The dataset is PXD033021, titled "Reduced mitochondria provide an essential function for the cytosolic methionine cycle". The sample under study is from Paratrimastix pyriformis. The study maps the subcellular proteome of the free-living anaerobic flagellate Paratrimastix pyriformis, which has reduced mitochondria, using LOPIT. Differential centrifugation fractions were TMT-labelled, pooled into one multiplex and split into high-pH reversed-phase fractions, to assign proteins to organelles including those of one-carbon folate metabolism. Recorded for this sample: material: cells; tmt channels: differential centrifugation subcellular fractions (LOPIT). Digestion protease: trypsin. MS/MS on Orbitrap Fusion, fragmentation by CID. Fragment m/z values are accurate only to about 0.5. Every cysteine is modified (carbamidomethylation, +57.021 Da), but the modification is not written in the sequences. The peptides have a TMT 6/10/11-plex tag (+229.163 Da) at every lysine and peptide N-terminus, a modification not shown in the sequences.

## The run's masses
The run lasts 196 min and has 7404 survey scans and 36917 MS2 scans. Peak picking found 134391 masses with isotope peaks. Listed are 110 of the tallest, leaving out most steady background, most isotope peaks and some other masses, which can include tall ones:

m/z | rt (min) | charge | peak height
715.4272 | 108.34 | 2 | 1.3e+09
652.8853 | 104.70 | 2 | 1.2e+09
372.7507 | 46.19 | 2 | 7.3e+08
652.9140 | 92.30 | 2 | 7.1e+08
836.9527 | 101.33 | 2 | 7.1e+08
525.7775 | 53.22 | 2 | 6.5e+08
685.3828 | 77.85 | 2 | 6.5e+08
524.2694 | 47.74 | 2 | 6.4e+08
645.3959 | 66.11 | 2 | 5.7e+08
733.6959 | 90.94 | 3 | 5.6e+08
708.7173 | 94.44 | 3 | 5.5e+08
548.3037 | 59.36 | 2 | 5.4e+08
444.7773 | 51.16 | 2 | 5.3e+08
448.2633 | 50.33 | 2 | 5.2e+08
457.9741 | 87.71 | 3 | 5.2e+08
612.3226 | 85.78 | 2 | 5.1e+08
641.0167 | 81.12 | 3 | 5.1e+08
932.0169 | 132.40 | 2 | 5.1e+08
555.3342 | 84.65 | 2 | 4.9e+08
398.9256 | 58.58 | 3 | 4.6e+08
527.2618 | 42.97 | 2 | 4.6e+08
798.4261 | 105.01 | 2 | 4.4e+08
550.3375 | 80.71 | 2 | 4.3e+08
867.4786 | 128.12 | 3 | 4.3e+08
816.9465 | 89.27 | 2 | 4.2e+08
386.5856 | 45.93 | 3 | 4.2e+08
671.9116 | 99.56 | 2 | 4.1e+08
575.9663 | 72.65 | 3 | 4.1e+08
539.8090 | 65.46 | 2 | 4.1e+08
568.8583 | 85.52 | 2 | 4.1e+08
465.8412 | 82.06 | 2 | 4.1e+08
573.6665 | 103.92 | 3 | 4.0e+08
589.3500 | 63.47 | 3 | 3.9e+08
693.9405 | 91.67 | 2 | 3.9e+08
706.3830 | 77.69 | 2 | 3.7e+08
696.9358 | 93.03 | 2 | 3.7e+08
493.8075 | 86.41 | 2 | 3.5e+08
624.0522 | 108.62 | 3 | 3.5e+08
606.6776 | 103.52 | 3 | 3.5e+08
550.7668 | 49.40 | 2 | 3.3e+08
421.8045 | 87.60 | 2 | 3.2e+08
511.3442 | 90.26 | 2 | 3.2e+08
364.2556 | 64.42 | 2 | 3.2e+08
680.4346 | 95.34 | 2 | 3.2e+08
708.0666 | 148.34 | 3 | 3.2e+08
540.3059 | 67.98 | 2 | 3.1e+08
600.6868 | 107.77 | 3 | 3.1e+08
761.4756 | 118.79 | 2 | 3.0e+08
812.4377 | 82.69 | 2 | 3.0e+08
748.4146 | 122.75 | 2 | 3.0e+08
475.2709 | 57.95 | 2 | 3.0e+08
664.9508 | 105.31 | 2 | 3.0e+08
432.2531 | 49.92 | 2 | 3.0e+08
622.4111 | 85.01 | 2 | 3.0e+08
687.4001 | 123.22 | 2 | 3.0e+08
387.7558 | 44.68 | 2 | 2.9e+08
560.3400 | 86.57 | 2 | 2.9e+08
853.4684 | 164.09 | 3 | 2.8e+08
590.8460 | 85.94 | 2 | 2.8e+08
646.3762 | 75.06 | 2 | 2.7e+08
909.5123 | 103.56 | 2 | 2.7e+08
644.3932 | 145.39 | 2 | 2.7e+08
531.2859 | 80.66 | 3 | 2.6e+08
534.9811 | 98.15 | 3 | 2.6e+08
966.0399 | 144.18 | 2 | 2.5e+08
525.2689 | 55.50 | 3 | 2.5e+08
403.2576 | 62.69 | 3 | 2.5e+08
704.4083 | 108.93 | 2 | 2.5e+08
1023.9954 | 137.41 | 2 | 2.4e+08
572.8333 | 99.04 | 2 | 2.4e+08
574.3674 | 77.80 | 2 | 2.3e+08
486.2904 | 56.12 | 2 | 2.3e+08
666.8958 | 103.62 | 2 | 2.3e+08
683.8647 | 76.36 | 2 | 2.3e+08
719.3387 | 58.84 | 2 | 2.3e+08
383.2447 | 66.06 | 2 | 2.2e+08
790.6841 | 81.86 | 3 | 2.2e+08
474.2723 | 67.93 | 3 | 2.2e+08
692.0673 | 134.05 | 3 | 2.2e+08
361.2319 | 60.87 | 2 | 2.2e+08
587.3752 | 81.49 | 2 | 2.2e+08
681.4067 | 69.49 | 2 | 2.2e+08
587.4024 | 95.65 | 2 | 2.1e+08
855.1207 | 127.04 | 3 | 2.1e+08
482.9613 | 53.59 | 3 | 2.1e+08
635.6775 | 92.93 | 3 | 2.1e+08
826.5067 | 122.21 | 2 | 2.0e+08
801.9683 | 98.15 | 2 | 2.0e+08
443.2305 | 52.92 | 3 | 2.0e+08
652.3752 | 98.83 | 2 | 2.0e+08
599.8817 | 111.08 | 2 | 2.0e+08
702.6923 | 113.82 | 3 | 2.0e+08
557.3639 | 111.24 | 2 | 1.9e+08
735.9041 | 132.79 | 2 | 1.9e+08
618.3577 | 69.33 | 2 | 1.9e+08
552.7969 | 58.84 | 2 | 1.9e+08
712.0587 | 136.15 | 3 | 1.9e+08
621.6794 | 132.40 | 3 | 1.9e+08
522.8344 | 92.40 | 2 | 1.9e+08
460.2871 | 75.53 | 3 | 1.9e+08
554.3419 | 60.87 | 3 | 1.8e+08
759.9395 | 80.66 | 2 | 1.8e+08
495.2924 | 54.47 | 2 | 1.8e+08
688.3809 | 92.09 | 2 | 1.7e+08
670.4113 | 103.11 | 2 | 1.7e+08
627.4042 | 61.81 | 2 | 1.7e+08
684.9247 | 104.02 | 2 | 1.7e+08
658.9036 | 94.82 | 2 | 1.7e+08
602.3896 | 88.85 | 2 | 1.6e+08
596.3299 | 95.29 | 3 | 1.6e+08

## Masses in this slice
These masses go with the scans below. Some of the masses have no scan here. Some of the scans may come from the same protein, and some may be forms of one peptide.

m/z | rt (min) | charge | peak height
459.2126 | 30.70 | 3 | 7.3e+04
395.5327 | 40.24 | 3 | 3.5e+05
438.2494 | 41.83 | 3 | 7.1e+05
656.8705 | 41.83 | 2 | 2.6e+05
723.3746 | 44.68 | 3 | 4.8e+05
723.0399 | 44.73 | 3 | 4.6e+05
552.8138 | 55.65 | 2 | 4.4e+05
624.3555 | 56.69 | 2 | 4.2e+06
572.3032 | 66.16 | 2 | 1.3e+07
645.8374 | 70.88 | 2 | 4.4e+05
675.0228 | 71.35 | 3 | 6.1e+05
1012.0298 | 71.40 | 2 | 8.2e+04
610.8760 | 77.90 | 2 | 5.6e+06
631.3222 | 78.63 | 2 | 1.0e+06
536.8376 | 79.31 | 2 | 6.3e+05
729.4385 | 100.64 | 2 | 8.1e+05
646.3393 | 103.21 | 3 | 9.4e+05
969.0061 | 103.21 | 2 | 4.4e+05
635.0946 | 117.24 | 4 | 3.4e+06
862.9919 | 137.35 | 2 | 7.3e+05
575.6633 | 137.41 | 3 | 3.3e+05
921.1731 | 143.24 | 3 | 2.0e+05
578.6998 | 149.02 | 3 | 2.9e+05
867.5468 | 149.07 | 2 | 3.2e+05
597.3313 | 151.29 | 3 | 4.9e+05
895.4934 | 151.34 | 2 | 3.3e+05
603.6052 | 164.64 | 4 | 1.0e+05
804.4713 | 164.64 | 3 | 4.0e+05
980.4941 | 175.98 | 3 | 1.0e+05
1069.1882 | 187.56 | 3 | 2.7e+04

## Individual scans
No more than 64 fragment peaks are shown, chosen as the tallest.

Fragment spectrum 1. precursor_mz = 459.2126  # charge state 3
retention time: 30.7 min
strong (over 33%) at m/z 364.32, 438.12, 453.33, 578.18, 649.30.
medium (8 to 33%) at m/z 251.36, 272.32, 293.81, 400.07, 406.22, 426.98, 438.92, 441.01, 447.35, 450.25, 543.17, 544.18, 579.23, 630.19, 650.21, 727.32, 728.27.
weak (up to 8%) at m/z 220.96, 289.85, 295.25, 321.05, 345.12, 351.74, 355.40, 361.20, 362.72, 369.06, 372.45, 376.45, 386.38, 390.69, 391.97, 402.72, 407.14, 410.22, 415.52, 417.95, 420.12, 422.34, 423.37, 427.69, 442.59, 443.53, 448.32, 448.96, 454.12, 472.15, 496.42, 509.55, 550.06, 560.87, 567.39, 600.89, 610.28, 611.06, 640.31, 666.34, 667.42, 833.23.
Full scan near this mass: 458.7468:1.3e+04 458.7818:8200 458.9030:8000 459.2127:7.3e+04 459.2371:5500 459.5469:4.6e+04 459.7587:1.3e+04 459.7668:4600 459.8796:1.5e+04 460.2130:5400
Best candidate: CGMAPSHCAR (99%)
From: AAA ATPase midasin (PAPYR_4090, A0ABQ8UKG5)
Labelled peaks:
y4++ 272.32
y6++ 364.32
y7++ 400.07
y3+ 406.22
y3+ M+1 407.14
b2+ 447.35
b2+ M+1 448.32
precursor-H2O+++ 453.33
y4+ 543.17
y4+ M+1 544.18
b3+ 578.18
b3+ M+1 579.23
y5+ 630.19
b4+ 649.30
b4+ M+1 650.21
y6+ 727.32
y6+ M+1 728.27
b6+ 833.23

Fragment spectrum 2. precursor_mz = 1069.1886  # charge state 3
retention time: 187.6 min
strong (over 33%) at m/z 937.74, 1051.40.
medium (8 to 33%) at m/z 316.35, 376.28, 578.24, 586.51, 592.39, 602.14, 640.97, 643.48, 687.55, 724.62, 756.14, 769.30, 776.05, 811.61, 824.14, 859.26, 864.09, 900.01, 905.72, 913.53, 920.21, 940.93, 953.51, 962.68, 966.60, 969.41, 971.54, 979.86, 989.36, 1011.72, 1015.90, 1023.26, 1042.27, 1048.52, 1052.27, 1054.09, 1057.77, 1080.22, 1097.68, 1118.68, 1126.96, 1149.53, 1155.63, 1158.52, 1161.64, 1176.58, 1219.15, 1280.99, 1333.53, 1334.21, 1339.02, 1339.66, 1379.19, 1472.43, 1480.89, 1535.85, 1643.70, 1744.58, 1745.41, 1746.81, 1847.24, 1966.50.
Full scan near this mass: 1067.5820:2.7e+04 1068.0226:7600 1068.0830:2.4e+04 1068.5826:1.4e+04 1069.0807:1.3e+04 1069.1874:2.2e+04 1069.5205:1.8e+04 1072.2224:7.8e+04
Best candidate: no peptide assigned

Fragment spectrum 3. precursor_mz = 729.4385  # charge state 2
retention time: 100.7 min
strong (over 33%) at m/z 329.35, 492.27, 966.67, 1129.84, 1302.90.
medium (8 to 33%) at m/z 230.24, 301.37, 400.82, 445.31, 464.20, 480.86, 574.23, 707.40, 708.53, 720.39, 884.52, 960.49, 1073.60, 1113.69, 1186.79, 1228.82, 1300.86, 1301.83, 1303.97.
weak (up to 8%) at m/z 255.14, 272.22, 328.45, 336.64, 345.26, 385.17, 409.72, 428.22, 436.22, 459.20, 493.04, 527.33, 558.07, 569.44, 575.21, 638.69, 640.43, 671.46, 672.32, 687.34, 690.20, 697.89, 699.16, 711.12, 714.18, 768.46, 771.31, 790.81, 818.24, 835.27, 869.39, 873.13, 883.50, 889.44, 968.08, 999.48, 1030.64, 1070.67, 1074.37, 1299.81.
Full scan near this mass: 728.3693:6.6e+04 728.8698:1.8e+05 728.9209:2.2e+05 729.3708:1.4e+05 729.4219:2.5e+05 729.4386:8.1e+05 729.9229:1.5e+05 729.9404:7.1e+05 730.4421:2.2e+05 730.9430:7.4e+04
Best candidate: VYPTQAALLPR (99%)
From: AAA ATPase midasin (PAPYR_4090, A0ABQ8UKG5)
Labelled peaks:
y2-NH3+ 255.14
y2+ 272.22
a1+ 301.37
b1+ 329.35
a2+ 464.20
b2+ 492.27
y5+ 569.44
y6+ 640.43
b4-H2O+ 672.32
precursor-H2O++ 720.39
y7+ 768.46
b6+ 889.44
b7+ 960.49
y9+ 966.67
b8+ 1073.60
y10+ 1129.84
b9+ 1186.79

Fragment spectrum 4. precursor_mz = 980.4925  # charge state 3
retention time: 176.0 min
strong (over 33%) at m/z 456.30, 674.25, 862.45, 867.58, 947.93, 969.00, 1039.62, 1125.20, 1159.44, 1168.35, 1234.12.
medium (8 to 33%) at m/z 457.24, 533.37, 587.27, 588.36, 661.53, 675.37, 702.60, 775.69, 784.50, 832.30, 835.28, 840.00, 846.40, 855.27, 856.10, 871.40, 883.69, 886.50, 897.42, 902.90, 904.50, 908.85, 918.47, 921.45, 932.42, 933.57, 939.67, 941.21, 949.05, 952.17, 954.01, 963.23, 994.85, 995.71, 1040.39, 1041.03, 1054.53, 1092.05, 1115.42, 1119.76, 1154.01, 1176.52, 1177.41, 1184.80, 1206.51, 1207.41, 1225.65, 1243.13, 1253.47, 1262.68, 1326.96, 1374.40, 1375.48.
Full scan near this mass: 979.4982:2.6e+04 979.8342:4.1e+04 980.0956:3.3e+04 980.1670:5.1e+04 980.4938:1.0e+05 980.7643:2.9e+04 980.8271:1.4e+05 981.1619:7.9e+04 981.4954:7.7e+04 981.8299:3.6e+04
Best candidate: ASACSPGSLFDLLNASWASTSMPALR (90%)
From: Uncharacterized protein (PAPYR_8014, A0ABQ8UG89)
Labelled peaks:
y4+ 456.30
y4+ M+1 457.24
y5+ 587.27
y6+ 674.25
y6+ M+1 675.37
y8+ 862.45
y9+ 933.57
b18++ 1039.62
y19++ 1041.03
y10+ 1119.76
b21-H2O++ 1168.35
b21++ 1177.41
y11+ 1206.51
b24++ 1326.96
b25-H2O++ 1374.40

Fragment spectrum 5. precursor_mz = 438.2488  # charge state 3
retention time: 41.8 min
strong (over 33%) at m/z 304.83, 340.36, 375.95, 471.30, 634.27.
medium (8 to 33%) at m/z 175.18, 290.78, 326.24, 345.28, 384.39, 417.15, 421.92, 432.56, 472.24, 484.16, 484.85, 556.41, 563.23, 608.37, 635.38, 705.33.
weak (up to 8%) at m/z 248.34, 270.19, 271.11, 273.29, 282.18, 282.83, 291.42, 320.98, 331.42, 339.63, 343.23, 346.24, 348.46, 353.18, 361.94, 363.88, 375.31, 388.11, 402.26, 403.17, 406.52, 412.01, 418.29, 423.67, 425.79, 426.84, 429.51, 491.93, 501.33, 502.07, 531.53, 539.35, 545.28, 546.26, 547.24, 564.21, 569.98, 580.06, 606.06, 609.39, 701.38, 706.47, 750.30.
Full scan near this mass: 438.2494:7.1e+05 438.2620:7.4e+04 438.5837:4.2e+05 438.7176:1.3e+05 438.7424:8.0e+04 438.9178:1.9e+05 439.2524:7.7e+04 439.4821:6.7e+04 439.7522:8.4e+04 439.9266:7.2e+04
Best candidate: LQHAAQPYR (99%)
From: Uncharacterized protein (PAPYR_8014, A0ABQ8UG89)
Labelled peaks:
y1+ 175.18
b3++ 304.83
b4++ 340.36
b1+ 343.23
y6++ 353.18
b5++ 375.95
y3-H2O+ 417.15
y3-H2O+ M+1 418.29
y7++ 421.92
precursor-H2O+++ 432.56
b2+ 471.30
b2+ M+1 472.24
y4+ 563.23
y4+ M+1 564.21
b3+ 608.37
b3+ M+1 609.39
y5+ 634.27
y5+ M+1 635.38
y6+ 705.33
y6+ M+1 706.47

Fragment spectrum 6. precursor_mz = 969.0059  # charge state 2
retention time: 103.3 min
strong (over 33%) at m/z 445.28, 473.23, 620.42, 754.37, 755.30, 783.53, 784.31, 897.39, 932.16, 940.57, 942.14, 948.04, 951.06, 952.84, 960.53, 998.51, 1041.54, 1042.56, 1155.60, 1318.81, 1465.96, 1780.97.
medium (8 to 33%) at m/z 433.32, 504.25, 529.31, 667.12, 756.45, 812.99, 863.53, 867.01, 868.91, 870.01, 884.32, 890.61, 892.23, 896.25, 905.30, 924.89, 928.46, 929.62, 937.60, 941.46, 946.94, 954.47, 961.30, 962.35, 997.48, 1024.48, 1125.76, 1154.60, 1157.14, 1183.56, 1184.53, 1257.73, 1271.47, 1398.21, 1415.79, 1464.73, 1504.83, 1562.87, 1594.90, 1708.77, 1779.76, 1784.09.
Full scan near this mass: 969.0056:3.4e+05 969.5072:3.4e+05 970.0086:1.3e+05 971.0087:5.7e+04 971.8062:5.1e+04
Best candidate: NEFYLTGESYAGK (99%)
From: Carboxypeptidase (PAPYR_2664, A0ABQ8UVR2)
Labelled peaks:
y2+ 433.32
a2+ 445.28
b2+ 473.23
y3+ 504.25
b3+ 620.42
y5+ 754.37
b4+ 783.53
y7+ 940.57
y7+ M+1 941.46
b6+ 997.48
y8-NH3+ 1024.48
y8+ 1041.54
y9+ 1154.60
b8+ 1183.56
b8+ M+1 1184.53
b10-H2O+ 1415.79
y11+ 1464.73
b11+ 1504.83

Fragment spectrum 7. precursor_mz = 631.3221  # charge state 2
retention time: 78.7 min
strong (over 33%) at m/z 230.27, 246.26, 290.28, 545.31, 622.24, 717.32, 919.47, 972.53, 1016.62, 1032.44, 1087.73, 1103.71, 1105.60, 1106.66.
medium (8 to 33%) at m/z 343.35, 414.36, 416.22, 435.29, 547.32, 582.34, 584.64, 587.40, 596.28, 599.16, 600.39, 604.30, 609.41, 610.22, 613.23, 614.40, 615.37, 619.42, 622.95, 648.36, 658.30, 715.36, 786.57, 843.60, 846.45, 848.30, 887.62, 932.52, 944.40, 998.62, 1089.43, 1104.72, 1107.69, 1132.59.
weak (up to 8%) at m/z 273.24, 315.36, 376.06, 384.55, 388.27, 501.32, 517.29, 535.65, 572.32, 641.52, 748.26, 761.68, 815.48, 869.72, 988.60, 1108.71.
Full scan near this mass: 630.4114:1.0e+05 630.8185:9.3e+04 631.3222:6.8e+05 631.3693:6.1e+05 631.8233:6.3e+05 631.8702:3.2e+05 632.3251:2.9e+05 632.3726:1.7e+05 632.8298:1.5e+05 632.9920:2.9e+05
Best candidate: WELGQEDR (95%)
From: AAA ATPase midasin (PAPYR_4090, A0ABQ8UKG5)
Labelled peaks:
y2-NH3+ 273.24
y2+ 290.28
a1+ 388.27
b1+ 416.22
a2+ 517.29
b2+ 545.31
y4+ 547.32
y5+ 604.30
precursor-H2O++ 622.24
b3+ 658.30
b4+ 715.36
y6+ 717.32
a5+ 815.48
b5+ 843.60
y7+ 846.45
b6+ 972.53
b7+ 1087.73

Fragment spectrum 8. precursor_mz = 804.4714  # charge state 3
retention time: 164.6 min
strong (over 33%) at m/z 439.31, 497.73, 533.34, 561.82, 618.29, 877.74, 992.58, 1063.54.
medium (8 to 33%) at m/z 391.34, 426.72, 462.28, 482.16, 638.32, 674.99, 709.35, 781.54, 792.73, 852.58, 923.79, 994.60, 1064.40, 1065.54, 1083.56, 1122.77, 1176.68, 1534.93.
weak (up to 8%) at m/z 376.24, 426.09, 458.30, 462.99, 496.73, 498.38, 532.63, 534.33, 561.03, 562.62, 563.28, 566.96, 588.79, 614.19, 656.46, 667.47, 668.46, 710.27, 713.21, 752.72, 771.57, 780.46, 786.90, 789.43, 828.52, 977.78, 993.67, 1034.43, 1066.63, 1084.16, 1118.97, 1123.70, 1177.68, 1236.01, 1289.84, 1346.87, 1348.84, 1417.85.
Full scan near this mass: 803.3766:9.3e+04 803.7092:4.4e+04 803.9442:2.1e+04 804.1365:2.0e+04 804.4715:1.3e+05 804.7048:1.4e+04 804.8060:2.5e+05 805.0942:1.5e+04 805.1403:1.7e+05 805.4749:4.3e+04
Best candidate: LDPLLAAAAGLLADPAAGVHVAR (99%)
From: AAA ATPase midasin (PAPYR_4090, A0ABQ8UKG5)
Labelled peaks:
b6++ 426.72
y9++ 439.31
b2+ 458.30
b7++ 462.28
y4+ 482.16
y11++ 532.63
b9++ 533.34
b10++ 561.82
y5-H2O+ 563.28
y12++ 588.79
b11++ 618.29
y6+ 638.32
b4+ 668.46
b12++ 674.99
y7+ 709.35
y7+ M+1 710.27
b5+ 781.54
b6+ 852.58
y9+ 877.74
b7+ 923.79
y21++ 977.78
y10+ 992.58
y10+ M+1 993.67
b8+ 994.60
y11+ 1063.54
y11+ M+1 1064.40
b9+ 1065.54
b9+ M+1 1066.63
b21++ 1083.56
b10+ 1122.77
b10+ M+1 1123.70
y12+ 1176.68
y12+ M+1 1177.68
y13+ 1289.84
y14+ 1346.87
b12+ 1348.84
y15+ 1417.85
b14+ 1534.93

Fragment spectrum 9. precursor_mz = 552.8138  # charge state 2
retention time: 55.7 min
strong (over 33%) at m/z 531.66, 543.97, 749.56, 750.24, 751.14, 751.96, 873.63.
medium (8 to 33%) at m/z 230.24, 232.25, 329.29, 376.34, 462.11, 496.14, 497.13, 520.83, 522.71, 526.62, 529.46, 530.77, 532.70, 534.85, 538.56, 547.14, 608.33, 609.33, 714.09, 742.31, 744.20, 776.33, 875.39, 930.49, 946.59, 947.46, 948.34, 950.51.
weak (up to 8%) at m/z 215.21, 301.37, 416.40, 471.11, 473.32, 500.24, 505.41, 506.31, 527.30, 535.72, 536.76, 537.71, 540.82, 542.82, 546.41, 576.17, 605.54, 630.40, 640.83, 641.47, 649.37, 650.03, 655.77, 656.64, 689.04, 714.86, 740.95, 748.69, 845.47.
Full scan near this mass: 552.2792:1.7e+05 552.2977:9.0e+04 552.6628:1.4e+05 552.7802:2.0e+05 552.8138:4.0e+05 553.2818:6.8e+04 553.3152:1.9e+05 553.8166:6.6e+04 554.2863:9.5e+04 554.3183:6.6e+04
Best candidate: VSLTNEGR (99%)
From: Endoplasmic reticulum-Golgi intermediate compartment protein 3 (PAPYR_286, A0ABQ8UZP4)
Labelled peaks:
y2-NH3+ 215.21
y2+ 232.25
a1+ 301.37
b1+ 329.29
b2+ 416.40
b3+ 529.46
precursor-H2O++ 543.97
b4+ 630.40
y7+ 776.33
b6+ 873.63
b7+ 930.49

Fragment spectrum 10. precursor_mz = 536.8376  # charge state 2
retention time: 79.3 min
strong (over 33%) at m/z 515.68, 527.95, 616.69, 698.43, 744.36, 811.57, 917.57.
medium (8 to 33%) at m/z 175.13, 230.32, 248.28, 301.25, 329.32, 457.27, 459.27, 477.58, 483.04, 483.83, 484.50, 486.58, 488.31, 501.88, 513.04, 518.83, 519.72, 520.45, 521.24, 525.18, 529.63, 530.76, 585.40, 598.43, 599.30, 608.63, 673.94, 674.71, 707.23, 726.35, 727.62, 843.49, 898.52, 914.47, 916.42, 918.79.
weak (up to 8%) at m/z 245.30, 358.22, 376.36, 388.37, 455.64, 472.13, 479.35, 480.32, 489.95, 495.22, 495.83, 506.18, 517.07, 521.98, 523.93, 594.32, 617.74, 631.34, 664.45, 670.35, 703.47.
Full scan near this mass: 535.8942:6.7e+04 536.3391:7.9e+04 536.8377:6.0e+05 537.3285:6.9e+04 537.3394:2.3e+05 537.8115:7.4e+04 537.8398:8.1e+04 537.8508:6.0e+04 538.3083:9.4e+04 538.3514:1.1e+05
Best candidate: VQQLLSR (99%)
From: AAA ATPase midasin (PAPYR_4090, A0ABQ8UKG5)
Labelled peaks:
y1+ 175.13
a1+ 301.25
b1+ 329.32
y3-NH3+ 358.22
b2+ 457.27
y4+ 488.31
precursor-H2O++ 527.95
b3+ 585.40
y5-H2O+ 598.43
y5-H2O+ M+1 599.30
b4+ 698.43
y6+ 744.36
b5+ 811.57
b6+ 898.52

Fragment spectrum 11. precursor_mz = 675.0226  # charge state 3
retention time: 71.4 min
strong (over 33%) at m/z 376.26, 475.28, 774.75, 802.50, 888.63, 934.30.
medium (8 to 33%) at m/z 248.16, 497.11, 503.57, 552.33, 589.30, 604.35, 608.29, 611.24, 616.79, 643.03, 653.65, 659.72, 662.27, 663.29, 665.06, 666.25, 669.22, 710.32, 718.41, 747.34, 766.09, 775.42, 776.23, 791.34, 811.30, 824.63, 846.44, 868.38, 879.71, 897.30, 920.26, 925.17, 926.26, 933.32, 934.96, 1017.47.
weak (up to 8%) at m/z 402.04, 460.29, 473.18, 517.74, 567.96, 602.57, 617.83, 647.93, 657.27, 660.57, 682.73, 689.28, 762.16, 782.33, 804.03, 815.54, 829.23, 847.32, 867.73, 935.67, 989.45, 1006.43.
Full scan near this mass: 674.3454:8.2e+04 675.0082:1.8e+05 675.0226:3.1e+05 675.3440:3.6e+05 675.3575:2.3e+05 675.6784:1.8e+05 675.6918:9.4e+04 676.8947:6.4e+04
Best candidate: SSVEGISQCQNEVK (99%)
From: Endoplasmic reticulum-Golgi intermediate compartment protein 3 (PAPYR_286, A0ABQ8UZP4)
Labelled peaks:
y1+ 376.26
y2+ 475.28
y7++ 567.96
b9++ 589.30
y3+ 604.35
y8++ 611.24
precursor-H2O+++ 669.22
b5+ 689.28
b11++ 710.32
y4+ 718.41
b12++ 774.75
b6+ 802.50
b13-H2O++ 815.54
b13++ 824.63
y5+ 846.44
y5+ M+1 847.32
y6-NH3+ 989.45
y6+ 1006.43
b8+ 1017.47

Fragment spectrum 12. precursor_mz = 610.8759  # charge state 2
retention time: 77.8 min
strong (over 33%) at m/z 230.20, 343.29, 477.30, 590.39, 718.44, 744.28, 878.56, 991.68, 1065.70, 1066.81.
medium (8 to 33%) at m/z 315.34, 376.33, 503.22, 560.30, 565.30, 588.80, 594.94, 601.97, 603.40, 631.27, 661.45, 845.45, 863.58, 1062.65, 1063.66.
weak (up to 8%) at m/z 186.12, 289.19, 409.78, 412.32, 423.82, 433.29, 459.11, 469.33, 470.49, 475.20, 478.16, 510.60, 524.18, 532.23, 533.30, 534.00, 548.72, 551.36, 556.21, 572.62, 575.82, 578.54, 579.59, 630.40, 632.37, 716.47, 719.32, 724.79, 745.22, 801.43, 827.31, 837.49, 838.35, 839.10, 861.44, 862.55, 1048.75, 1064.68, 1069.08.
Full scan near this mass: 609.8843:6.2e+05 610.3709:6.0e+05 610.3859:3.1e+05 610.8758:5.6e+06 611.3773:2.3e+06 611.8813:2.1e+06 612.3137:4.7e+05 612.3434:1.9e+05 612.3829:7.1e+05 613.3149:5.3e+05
Best candidate: LCGAITK (99%)
From: U3 small nucleolar ribonucleoprotein IMP3 (PAPYR_6780, A0ABQ8UEH6)
Labelled peaks:
a1+ 315.34
b1+ 343.29
y1+ 376.33
a2+ 475.20
y2+ 477.30
y2+ M+1 478.16
b2+ 503.22
a3+ 532.23
b3+ 560.30
y3+ 590.39
precursor-H2O++ 601.97
a4+ 603.40
b4+ 631.27
b4+ M+1 632.37
y4+ 661.45
y5+ 718.44
y5+ M+1 719.32
b5+ 744.28
b5+ M+1 745.22
b6+ 845.45
y6-NH3+ 861.44
y6-NH3+ M+1 862.55
y6+ 878.56

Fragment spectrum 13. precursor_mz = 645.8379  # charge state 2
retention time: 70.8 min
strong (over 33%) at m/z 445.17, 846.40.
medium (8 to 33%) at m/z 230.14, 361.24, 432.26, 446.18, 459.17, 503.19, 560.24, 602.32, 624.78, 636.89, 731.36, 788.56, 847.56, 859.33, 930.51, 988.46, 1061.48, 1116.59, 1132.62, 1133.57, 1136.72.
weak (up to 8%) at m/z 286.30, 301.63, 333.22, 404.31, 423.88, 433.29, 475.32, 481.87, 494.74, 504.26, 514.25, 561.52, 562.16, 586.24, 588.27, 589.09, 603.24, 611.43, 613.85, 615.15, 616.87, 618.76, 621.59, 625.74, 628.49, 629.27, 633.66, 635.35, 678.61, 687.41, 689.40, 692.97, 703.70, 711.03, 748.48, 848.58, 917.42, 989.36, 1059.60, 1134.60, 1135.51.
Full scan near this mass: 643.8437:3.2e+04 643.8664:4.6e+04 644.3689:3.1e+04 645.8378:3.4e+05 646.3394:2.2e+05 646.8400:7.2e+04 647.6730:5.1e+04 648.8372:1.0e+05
Best candidate: unassigned

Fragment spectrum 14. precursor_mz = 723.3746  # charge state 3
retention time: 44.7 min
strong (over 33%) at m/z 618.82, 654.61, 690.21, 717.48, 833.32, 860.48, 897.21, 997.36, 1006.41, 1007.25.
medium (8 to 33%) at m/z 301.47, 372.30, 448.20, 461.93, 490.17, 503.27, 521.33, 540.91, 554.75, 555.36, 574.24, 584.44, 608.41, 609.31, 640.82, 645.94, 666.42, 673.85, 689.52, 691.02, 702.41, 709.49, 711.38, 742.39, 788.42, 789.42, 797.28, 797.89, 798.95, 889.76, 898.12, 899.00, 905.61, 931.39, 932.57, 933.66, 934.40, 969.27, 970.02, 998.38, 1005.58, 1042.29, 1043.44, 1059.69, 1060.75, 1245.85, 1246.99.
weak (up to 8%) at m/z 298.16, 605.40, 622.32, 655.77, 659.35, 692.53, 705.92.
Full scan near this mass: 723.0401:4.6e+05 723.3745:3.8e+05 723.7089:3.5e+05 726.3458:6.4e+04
Best candidate: AAPRPAEGEQAASQAQAER picked at isotope +1 (99%)
From: AAA ATPase midasin (PAPYR_4090, A0ABQ8UKG5)
Labelled peaks:
b2+ 372.30
b7++ 461.93
y4+ 503.27
y10-H2O++ 521.33
b9++ 554.75
y5+ 574.24
b4-NH3+ 608.41
b10++ 618.82
b11++ 654.61
b12++ 690.21
y6+ 702.41
precursor-H2O+++ 717.48
b14-H2O++ 788.42
y7+ 789.42
b15++ 833.32
y8+ 860.48
b16++ 897.21
y9+ 931.39
b17++ 932.57
b18++ 997.36
y10+ 1059.69
y10+ M+1 1060.75

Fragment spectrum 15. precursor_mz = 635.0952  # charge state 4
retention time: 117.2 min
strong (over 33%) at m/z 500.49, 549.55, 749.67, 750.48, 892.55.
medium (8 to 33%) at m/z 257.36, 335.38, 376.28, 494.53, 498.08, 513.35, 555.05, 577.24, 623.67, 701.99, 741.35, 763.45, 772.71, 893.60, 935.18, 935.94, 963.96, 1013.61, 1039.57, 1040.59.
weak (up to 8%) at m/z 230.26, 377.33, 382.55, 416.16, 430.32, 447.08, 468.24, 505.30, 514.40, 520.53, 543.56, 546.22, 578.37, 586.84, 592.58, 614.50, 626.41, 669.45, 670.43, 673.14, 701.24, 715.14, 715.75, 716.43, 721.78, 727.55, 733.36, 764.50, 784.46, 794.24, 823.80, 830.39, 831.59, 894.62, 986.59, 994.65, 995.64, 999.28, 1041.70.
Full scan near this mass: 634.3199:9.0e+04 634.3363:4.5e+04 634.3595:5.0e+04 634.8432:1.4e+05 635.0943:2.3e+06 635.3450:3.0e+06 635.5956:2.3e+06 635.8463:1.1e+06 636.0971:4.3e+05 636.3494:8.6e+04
Best candidate: LSFGEEFPGVHNPLDGVHK (99%)
From: Endoplasmic reticulum-Golgi intermediate compartment protein 3 (PAPYR_286, A0ABQ8UZP4)
Labelled peaks:
y2++ 257.36
y4++ 335.38
y1+ 376.28
y1+ M+1 377.33
b2+ 430.32
y7++ 498.08
y12+++ 500.49
y2+ 513.35
y2+ M+1 514.40
y13+++ 549.55
y8++ 555.05
b3+ 577.24
b3+ M+1 578.37
y9++ 623.67
y4+ 669.45
y4+ M+1 670.43
y10++ 673.14
y12++ 749.67
b5+ 763.45
b5+ M+1 764.50
b12++ 772.71
y5+ 784.46
b6+ 892.55
b6+ M+1 893.60
b15++ 935.18
b16++ 963.96
y7+ 994.65
y7+ M+1 995.64
b7+ 1039.57
b7+ M+1 1040.59

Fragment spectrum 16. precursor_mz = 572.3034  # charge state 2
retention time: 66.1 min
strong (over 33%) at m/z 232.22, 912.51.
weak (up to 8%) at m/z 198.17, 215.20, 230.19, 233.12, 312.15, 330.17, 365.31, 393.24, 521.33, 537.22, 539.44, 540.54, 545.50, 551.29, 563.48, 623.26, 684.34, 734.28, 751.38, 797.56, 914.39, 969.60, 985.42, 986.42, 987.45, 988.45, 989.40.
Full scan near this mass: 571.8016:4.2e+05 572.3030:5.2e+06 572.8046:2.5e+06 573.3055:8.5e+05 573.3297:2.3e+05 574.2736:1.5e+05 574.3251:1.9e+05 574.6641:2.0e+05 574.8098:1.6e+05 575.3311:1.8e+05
Best candidate: YQYLDGR (99%)
From: Endoplasmic reticulum-Golgi intermediate compartment protein 3 (PAPYR_286, A0ABQ8UZP4)
Labelled peaks:
y2-NH3+ 215.20
y2+ 232.22
a1+ 365.31
b1+ 393.24
b2+ 521.33
precursor-H2O++ 563.48
b3+ 684.34
y6+ 751.38
b4+ 797.56
b5+ 912.51
b6+ 969.60

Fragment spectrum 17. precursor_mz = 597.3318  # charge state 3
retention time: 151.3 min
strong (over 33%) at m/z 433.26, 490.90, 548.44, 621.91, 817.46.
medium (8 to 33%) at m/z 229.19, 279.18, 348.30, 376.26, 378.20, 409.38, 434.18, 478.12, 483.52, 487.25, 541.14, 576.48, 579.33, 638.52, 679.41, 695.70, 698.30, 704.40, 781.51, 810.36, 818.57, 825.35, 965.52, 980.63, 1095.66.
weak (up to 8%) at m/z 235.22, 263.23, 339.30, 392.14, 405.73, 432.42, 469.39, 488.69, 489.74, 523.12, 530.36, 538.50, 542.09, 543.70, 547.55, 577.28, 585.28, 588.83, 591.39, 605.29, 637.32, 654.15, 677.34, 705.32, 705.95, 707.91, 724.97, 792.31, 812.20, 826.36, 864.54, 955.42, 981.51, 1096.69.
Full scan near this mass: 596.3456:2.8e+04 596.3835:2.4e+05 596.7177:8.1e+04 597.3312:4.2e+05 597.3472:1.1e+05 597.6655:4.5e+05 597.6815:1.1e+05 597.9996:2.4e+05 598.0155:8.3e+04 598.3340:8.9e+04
Best candidate: VFEVLYDFDGK (99%)
From: SH3 domain protein (PAPYR_4207, A0ABQ8UST8)
Labelled peaks:
y4++ 348.30
y1+ 376.26
y5++ 405.73
b5++ 409.38
y2+ 433.26
y2+ M+1 434.18
y6++ 487.25
b6++ 490.90
y3-H2O+ 530.36
y7++ 543.70
b7++ or y3+ 548.44
b3+ 605.29
b8++ 621.91
y4-H2O+ 677.34
b9++ 679.41
b4+ 704.40
b4+ M+1 705.32
b10++ 707.91
y5+ 810.36
b5+ 817.46
b5+ M+1 818.57
y6-H2O+ 955.42
b6+ 980.63
b6+ M+1 981.51
b7+ 1095.66
b7+ M+1 1096.69

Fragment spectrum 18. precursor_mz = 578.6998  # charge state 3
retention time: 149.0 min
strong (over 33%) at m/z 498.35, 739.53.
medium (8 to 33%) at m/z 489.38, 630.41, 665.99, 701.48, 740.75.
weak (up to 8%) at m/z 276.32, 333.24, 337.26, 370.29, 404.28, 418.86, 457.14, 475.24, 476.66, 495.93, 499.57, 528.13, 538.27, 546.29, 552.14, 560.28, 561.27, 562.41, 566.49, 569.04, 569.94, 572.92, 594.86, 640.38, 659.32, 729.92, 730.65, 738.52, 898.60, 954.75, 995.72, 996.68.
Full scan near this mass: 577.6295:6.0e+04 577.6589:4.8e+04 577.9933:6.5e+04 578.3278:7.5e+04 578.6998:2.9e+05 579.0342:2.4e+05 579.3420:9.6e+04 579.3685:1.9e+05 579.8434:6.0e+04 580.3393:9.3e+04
Best candidate: LLALVPPAALAAAGTR (99%)
From: AAA ATPase midasin (PAPYR_4090, A0ABQ8UKG5)
Labelled peaks:
y3+ 333.24
b5++ 370.29
y4+ 404.28
b6++ 418.86
y5+ 475.24
y11-H2O++ 489.38
y11++ 498.35
y6+ 546.29
b10++ 594.86
b11++ 630.41
b12++ 665.99
b13++ 701.48
b14++ 729.92
b5+ 739.53
y10+ 898.60
y11+ 995.72
y11+ M+1 996.68

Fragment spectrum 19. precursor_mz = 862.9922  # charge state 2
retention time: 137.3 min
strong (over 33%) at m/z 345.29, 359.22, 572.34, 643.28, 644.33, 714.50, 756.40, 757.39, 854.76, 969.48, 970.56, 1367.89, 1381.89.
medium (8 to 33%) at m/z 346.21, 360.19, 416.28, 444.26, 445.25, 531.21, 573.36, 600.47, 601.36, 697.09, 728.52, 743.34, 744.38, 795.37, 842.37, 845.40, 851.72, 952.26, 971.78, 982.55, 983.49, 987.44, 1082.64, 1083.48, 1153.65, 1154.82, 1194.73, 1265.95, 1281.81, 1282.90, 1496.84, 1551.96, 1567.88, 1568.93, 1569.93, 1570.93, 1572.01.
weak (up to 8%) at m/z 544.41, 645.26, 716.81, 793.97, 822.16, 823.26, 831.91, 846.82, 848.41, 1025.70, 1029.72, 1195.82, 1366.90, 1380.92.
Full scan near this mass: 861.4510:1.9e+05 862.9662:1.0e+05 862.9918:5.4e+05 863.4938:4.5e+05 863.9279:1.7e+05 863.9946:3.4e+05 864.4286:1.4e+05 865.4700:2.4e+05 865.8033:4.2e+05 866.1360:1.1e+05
Best candidate: DVQALPEVLGDALR (99%)
From: AAA ATPase midasin (PAPYR_4090, A0ABQ8UKG5)
Labelled peaks:
b1+ 345.29
y3+ 359.22
y3+ M+1 360.19
a2+ 416.28
b2+ 444.26
b2+ M+1 445.25
y5+ 531.21
a3+ 544.41
b3+ 572.34
b3+ M+1 573.36
b4+ 643.28
a5+ 728.52
y7+ 743.34
y7+ M+1 744.38
b5+ 756.40
precursor-NH3++ 854.76
y9+ 969.48
b7+ 982.55
y10+ 1082.64
y10+ M+1 1083.48
y11+ 1153.65
b9+ 1194.73
b9+ M+1 1195.82
y12+ 1281.81
b11+ 1366.90
y13+ 1380.92

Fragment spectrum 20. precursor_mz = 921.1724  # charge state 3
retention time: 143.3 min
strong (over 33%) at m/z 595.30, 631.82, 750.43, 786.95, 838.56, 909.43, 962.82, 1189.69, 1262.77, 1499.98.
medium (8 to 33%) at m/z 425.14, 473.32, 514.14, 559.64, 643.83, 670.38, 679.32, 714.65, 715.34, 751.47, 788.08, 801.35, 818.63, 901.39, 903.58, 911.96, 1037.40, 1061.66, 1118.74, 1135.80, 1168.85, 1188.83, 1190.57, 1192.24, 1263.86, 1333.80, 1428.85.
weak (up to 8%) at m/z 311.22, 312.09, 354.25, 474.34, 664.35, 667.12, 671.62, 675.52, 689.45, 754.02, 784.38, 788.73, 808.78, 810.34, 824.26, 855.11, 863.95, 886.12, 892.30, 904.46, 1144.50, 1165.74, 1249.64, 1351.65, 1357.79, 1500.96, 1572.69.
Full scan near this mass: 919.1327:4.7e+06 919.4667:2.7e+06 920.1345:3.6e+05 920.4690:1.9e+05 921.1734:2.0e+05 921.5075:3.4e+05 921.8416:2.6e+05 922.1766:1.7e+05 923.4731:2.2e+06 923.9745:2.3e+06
Best candidate: AVQLCLFGAPAAAPGAQAPAPVDLAR (99%)
From: AAA ATPase midasin (PAPYR_4090, A0ABQ8UKG5)
Labelled peaks:
b9++ 595.30
y13++ 631.82
y6+ 670.38
b13++ 750.43
b5-NH3+ 784.38
y17++ 786.95
b5+ 801.35
b15-H2O++ 818.63
y8+ 838.56
y9+ 909.43
b18++ 962.82
y10+ or b20-H2O++ 1037.40
b7+ 1061.66
b8+ 1118.74
b22-H2O++ 1135.80
y12+ 1165.74
b9+ 1189.69
b9+ M+1 1190.57
b24-H2O++ 1249.64
y13+ 1262.77
y13+ M+1 1263.86
y14+ 1333.80
b11+ 1357.79
b12+ 1428.85
b13+ 1499.98
b13+ M+1 1500.96

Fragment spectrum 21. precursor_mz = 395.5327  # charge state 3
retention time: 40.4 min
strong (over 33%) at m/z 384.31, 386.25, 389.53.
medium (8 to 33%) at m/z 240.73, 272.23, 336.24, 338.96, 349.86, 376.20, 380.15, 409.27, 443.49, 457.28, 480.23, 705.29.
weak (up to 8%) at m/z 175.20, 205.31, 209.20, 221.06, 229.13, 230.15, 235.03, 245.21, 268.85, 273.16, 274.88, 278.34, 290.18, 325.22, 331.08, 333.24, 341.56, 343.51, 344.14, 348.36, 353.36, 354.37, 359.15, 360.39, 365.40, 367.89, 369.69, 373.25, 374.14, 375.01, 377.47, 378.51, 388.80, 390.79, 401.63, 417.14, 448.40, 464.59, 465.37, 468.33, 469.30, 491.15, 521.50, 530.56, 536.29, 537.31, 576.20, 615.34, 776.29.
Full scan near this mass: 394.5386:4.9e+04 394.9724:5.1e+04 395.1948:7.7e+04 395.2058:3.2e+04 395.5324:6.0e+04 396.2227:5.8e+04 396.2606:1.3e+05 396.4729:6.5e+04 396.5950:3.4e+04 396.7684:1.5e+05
Best candidate: WCEAHPR (65%)
From: AAA ATPase midasin (PAPYR_4090, A0ABQ8UKG5), if the peptide is right
Labelled peaks:
y1+ 175.20
y4++ 240.73
y2+ 272.23
y6-H2O++ 376.20
b4-H2O++ or b4-NH3++ 380.15
precursor-H2O+++ 389.53
y3+ 409.27
b5++ 457.28
y4+ 480.23
b2+ 576.20
b3+ 705.29
b4+ 776.29

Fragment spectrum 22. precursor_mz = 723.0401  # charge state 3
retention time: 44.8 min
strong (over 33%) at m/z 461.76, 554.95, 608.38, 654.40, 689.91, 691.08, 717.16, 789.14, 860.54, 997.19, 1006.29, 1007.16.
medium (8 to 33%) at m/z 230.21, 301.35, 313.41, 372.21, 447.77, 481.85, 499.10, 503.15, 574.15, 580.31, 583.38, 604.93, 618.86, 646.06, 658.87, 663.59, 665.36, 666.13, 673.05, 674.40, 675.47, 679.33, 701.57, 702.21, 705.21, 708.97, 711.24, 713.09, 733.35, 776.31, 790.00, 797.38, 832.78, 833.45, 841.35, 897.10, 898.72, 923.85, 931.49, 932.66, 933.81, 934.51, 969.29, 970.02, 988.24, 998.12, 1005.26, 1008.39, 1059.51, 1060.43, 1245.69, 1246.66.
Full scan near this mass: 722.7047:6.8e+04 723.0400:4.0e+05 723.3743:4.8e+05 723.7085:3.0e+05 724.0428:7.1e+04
Best candidate: AAPRPAEGEQAASQAQAER (99%)
From: AAA ATPase midasin (PAPYR_4090, A0ABQ8UKG5)
Labelled peaks:
b1+ 301.35
b4++ 313.41
b2+ 372.21
b7++ 461.76
y4+ 503.15
b9++ 554.95
y5+ 574.15
b4-NH3+ 608.38
b10++ 618.86
b11++ 654.40
b12++ 689.91
y6+ 702.21
precursor-H2O+++ 717.16
b13++ 733.35
y7+ 789.14
y7+ M+1 790.00
b14++ 797.38
b15++ 832.78
y8+ 860.54
b16++ 897.10
y17++ 898.72
y9+ 931.49
b17++ 932.66
b18++ 997.19
y10+ 1059.51
y10+ M+1 1060.43
y12+ 1245.69
y12+ M+1 1246.66

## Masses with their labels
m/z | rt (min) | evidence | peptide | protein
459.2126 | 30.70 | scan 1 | CGMAPSHCAR | AAA ATPase midasin (A0ABQ8UKG5)
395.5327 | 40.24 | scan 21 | WCEAHPR (uncertain) | AAA ATPase midasin (A0ABQ8UKG5), if the peptide is right
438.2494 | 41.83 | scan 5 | LQHAAQPYR | Uncharacterized protein (A0ABQ8UG89)
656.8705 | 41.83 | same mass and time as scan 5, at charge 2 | LQHAAQPYR | Uncharacterized protein (A0ABQ8UG89)
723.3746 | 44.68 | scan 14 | AAPRPAEGEQAASQAQAER picked at isotope +1 | AAA ATPase midasin (A0ABQ8UKG5)
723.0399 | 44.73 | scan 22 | AAPRPAEGEQAASQAQAER | AAA ATPase midasin (A0ABQ8UKG5)
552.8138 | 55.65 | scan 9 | VSLTNEGR | Endoplasmic reticulum-Golgi intermediate compartment protein 3 (A0ABQ8UZP4)
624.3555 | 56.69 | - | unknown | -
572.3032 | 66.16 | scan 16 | YQYLDGR | Endoplasmic reticulum-Golgi intermediate compartment protein 3 (A0ABQ8UZP4)
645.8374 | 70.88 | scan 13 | unknown | -
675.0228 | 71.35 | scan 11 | SSVEGISQCQNEVK | Endoplasmic reticulum-Golgi intermediate compartment protein 3 (A0ABQ8UZP4)
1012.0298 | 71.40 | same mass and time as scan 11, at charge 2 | SSVEGISQCQNEVK | Endoplasmic reticulum-Golgi intermediate compartment protein 3 (A0ABQ8UZP4)
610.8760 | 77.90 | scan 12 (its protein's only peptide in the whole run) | LCGAITK | U3 small nucleolar ribonucleoprotein IMP3 (A0ABQ8UEH6) (rests on one peptide)
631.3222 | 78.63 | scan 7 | WELGQEDR | AAA ATPase midasin (A0ABQ8UKG5)
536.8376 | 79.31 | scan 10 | VQQLLSR | AAA ATPase midasin (A0ABQ8UKG5)
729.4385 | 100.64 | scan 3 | VYPTQAALLPR | AAA ATPase midasin (A0ABQ8UKG5)
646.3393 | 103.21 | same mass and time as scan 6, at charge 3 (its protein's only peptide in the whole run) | NEFYLTGESYAGK | Carboxypeptidase (A0ABQ8UVR2) (rests on one peptide)
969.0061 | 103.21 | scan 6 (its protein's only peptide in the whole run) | NEFYLTGESYAGK | Carboxypeptidase (A0ABQ8UVR2) (rests on one peptide)
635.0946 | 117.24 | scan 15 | LSFGEEFPGVHNPLDGVHK | Endoplasmic reticulum-Golgi intermediate compartment protein 3 (A0ABQ8UZP4)
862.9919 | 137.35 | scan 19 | DVQALPEVLGDALR | AAA ATPase midasin (A0ABQ8UKG5)
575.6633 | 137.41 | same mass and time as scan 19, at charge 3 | DVQALPEVLGDALR | AAA ATPase midasin (A0ABQ8UKG5)
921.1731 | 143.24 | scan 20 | AVQLCLFGAPAAAPGAQAPAPVDLAR | AAA ATPase midasin (A0ABQ8UKG5)
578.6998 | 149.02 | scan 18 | LLALVPPAALAAAGTR | AAA ATPase midasin (A0ABQ8UKG5)
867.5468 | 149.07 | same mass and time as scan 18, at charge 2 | LLALVPPAALAAAGTR | AAA ATPase midasin (A0ABQ8UKG5)
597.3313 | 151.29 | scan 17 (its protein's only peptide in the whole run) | VFEVLYDFDGK | SH3 domain protein (A0ABQ8UST8) (rests on one peptide)
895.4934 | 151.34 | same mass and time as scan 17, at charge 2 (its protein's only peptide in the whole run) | VFEVLYDFDGK | SH3 domain protein (A0ABQ8UST8) (rests on one peptide)
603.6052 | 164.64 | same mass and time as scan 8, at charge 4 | LDPLLAAAAGLLADPAAGVHVAR | AAA ATPase midasin (A0ABQ8UKG5)
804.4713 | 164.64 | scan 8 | LDPLLAAAAGLLADPAAGVHVAR | AAA ATPase midasin (A0ABQ8UKG5)
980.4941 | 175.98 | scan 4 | ASACSPGSLFDLLNASWASTSMPALR | Uncharacterized protein (A0ABQ8UG89)
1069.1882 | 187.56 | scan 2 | unknown | -

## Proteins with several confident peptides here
- Scans 1, 3, 7, 8, 10, 14, 18, 19, 20 and 22: 9 peptides of AAA ATPase midasin (PAPYR_4090, A0ABQ8UKG5). These scans cover residues 1266-1275, 3398-3423, 3490-3500, 3632-3647, 4916-4922, 4966-4973, 5886-5904, 5973-5995 and 7222-7235 of its 7249 residues. Scan 21 may belong here too.
- Scans 4 and 5: 2 peptides of Uncharacterized protein (PAPYR_8014, A0ABQ8UG89). These scans cover residues 29-37 and 290-315 of its 455 residues.
- Scans 9, 11, 15 and 16: 4 peptides of Endoplasmic reticulum-Golgi intermediate compartment protein 3 (PAPYR_286, A0ABQ8UZP4). These scans cover residues 120-127, 204-217, 274-292 and 313-319 of its 407 residues.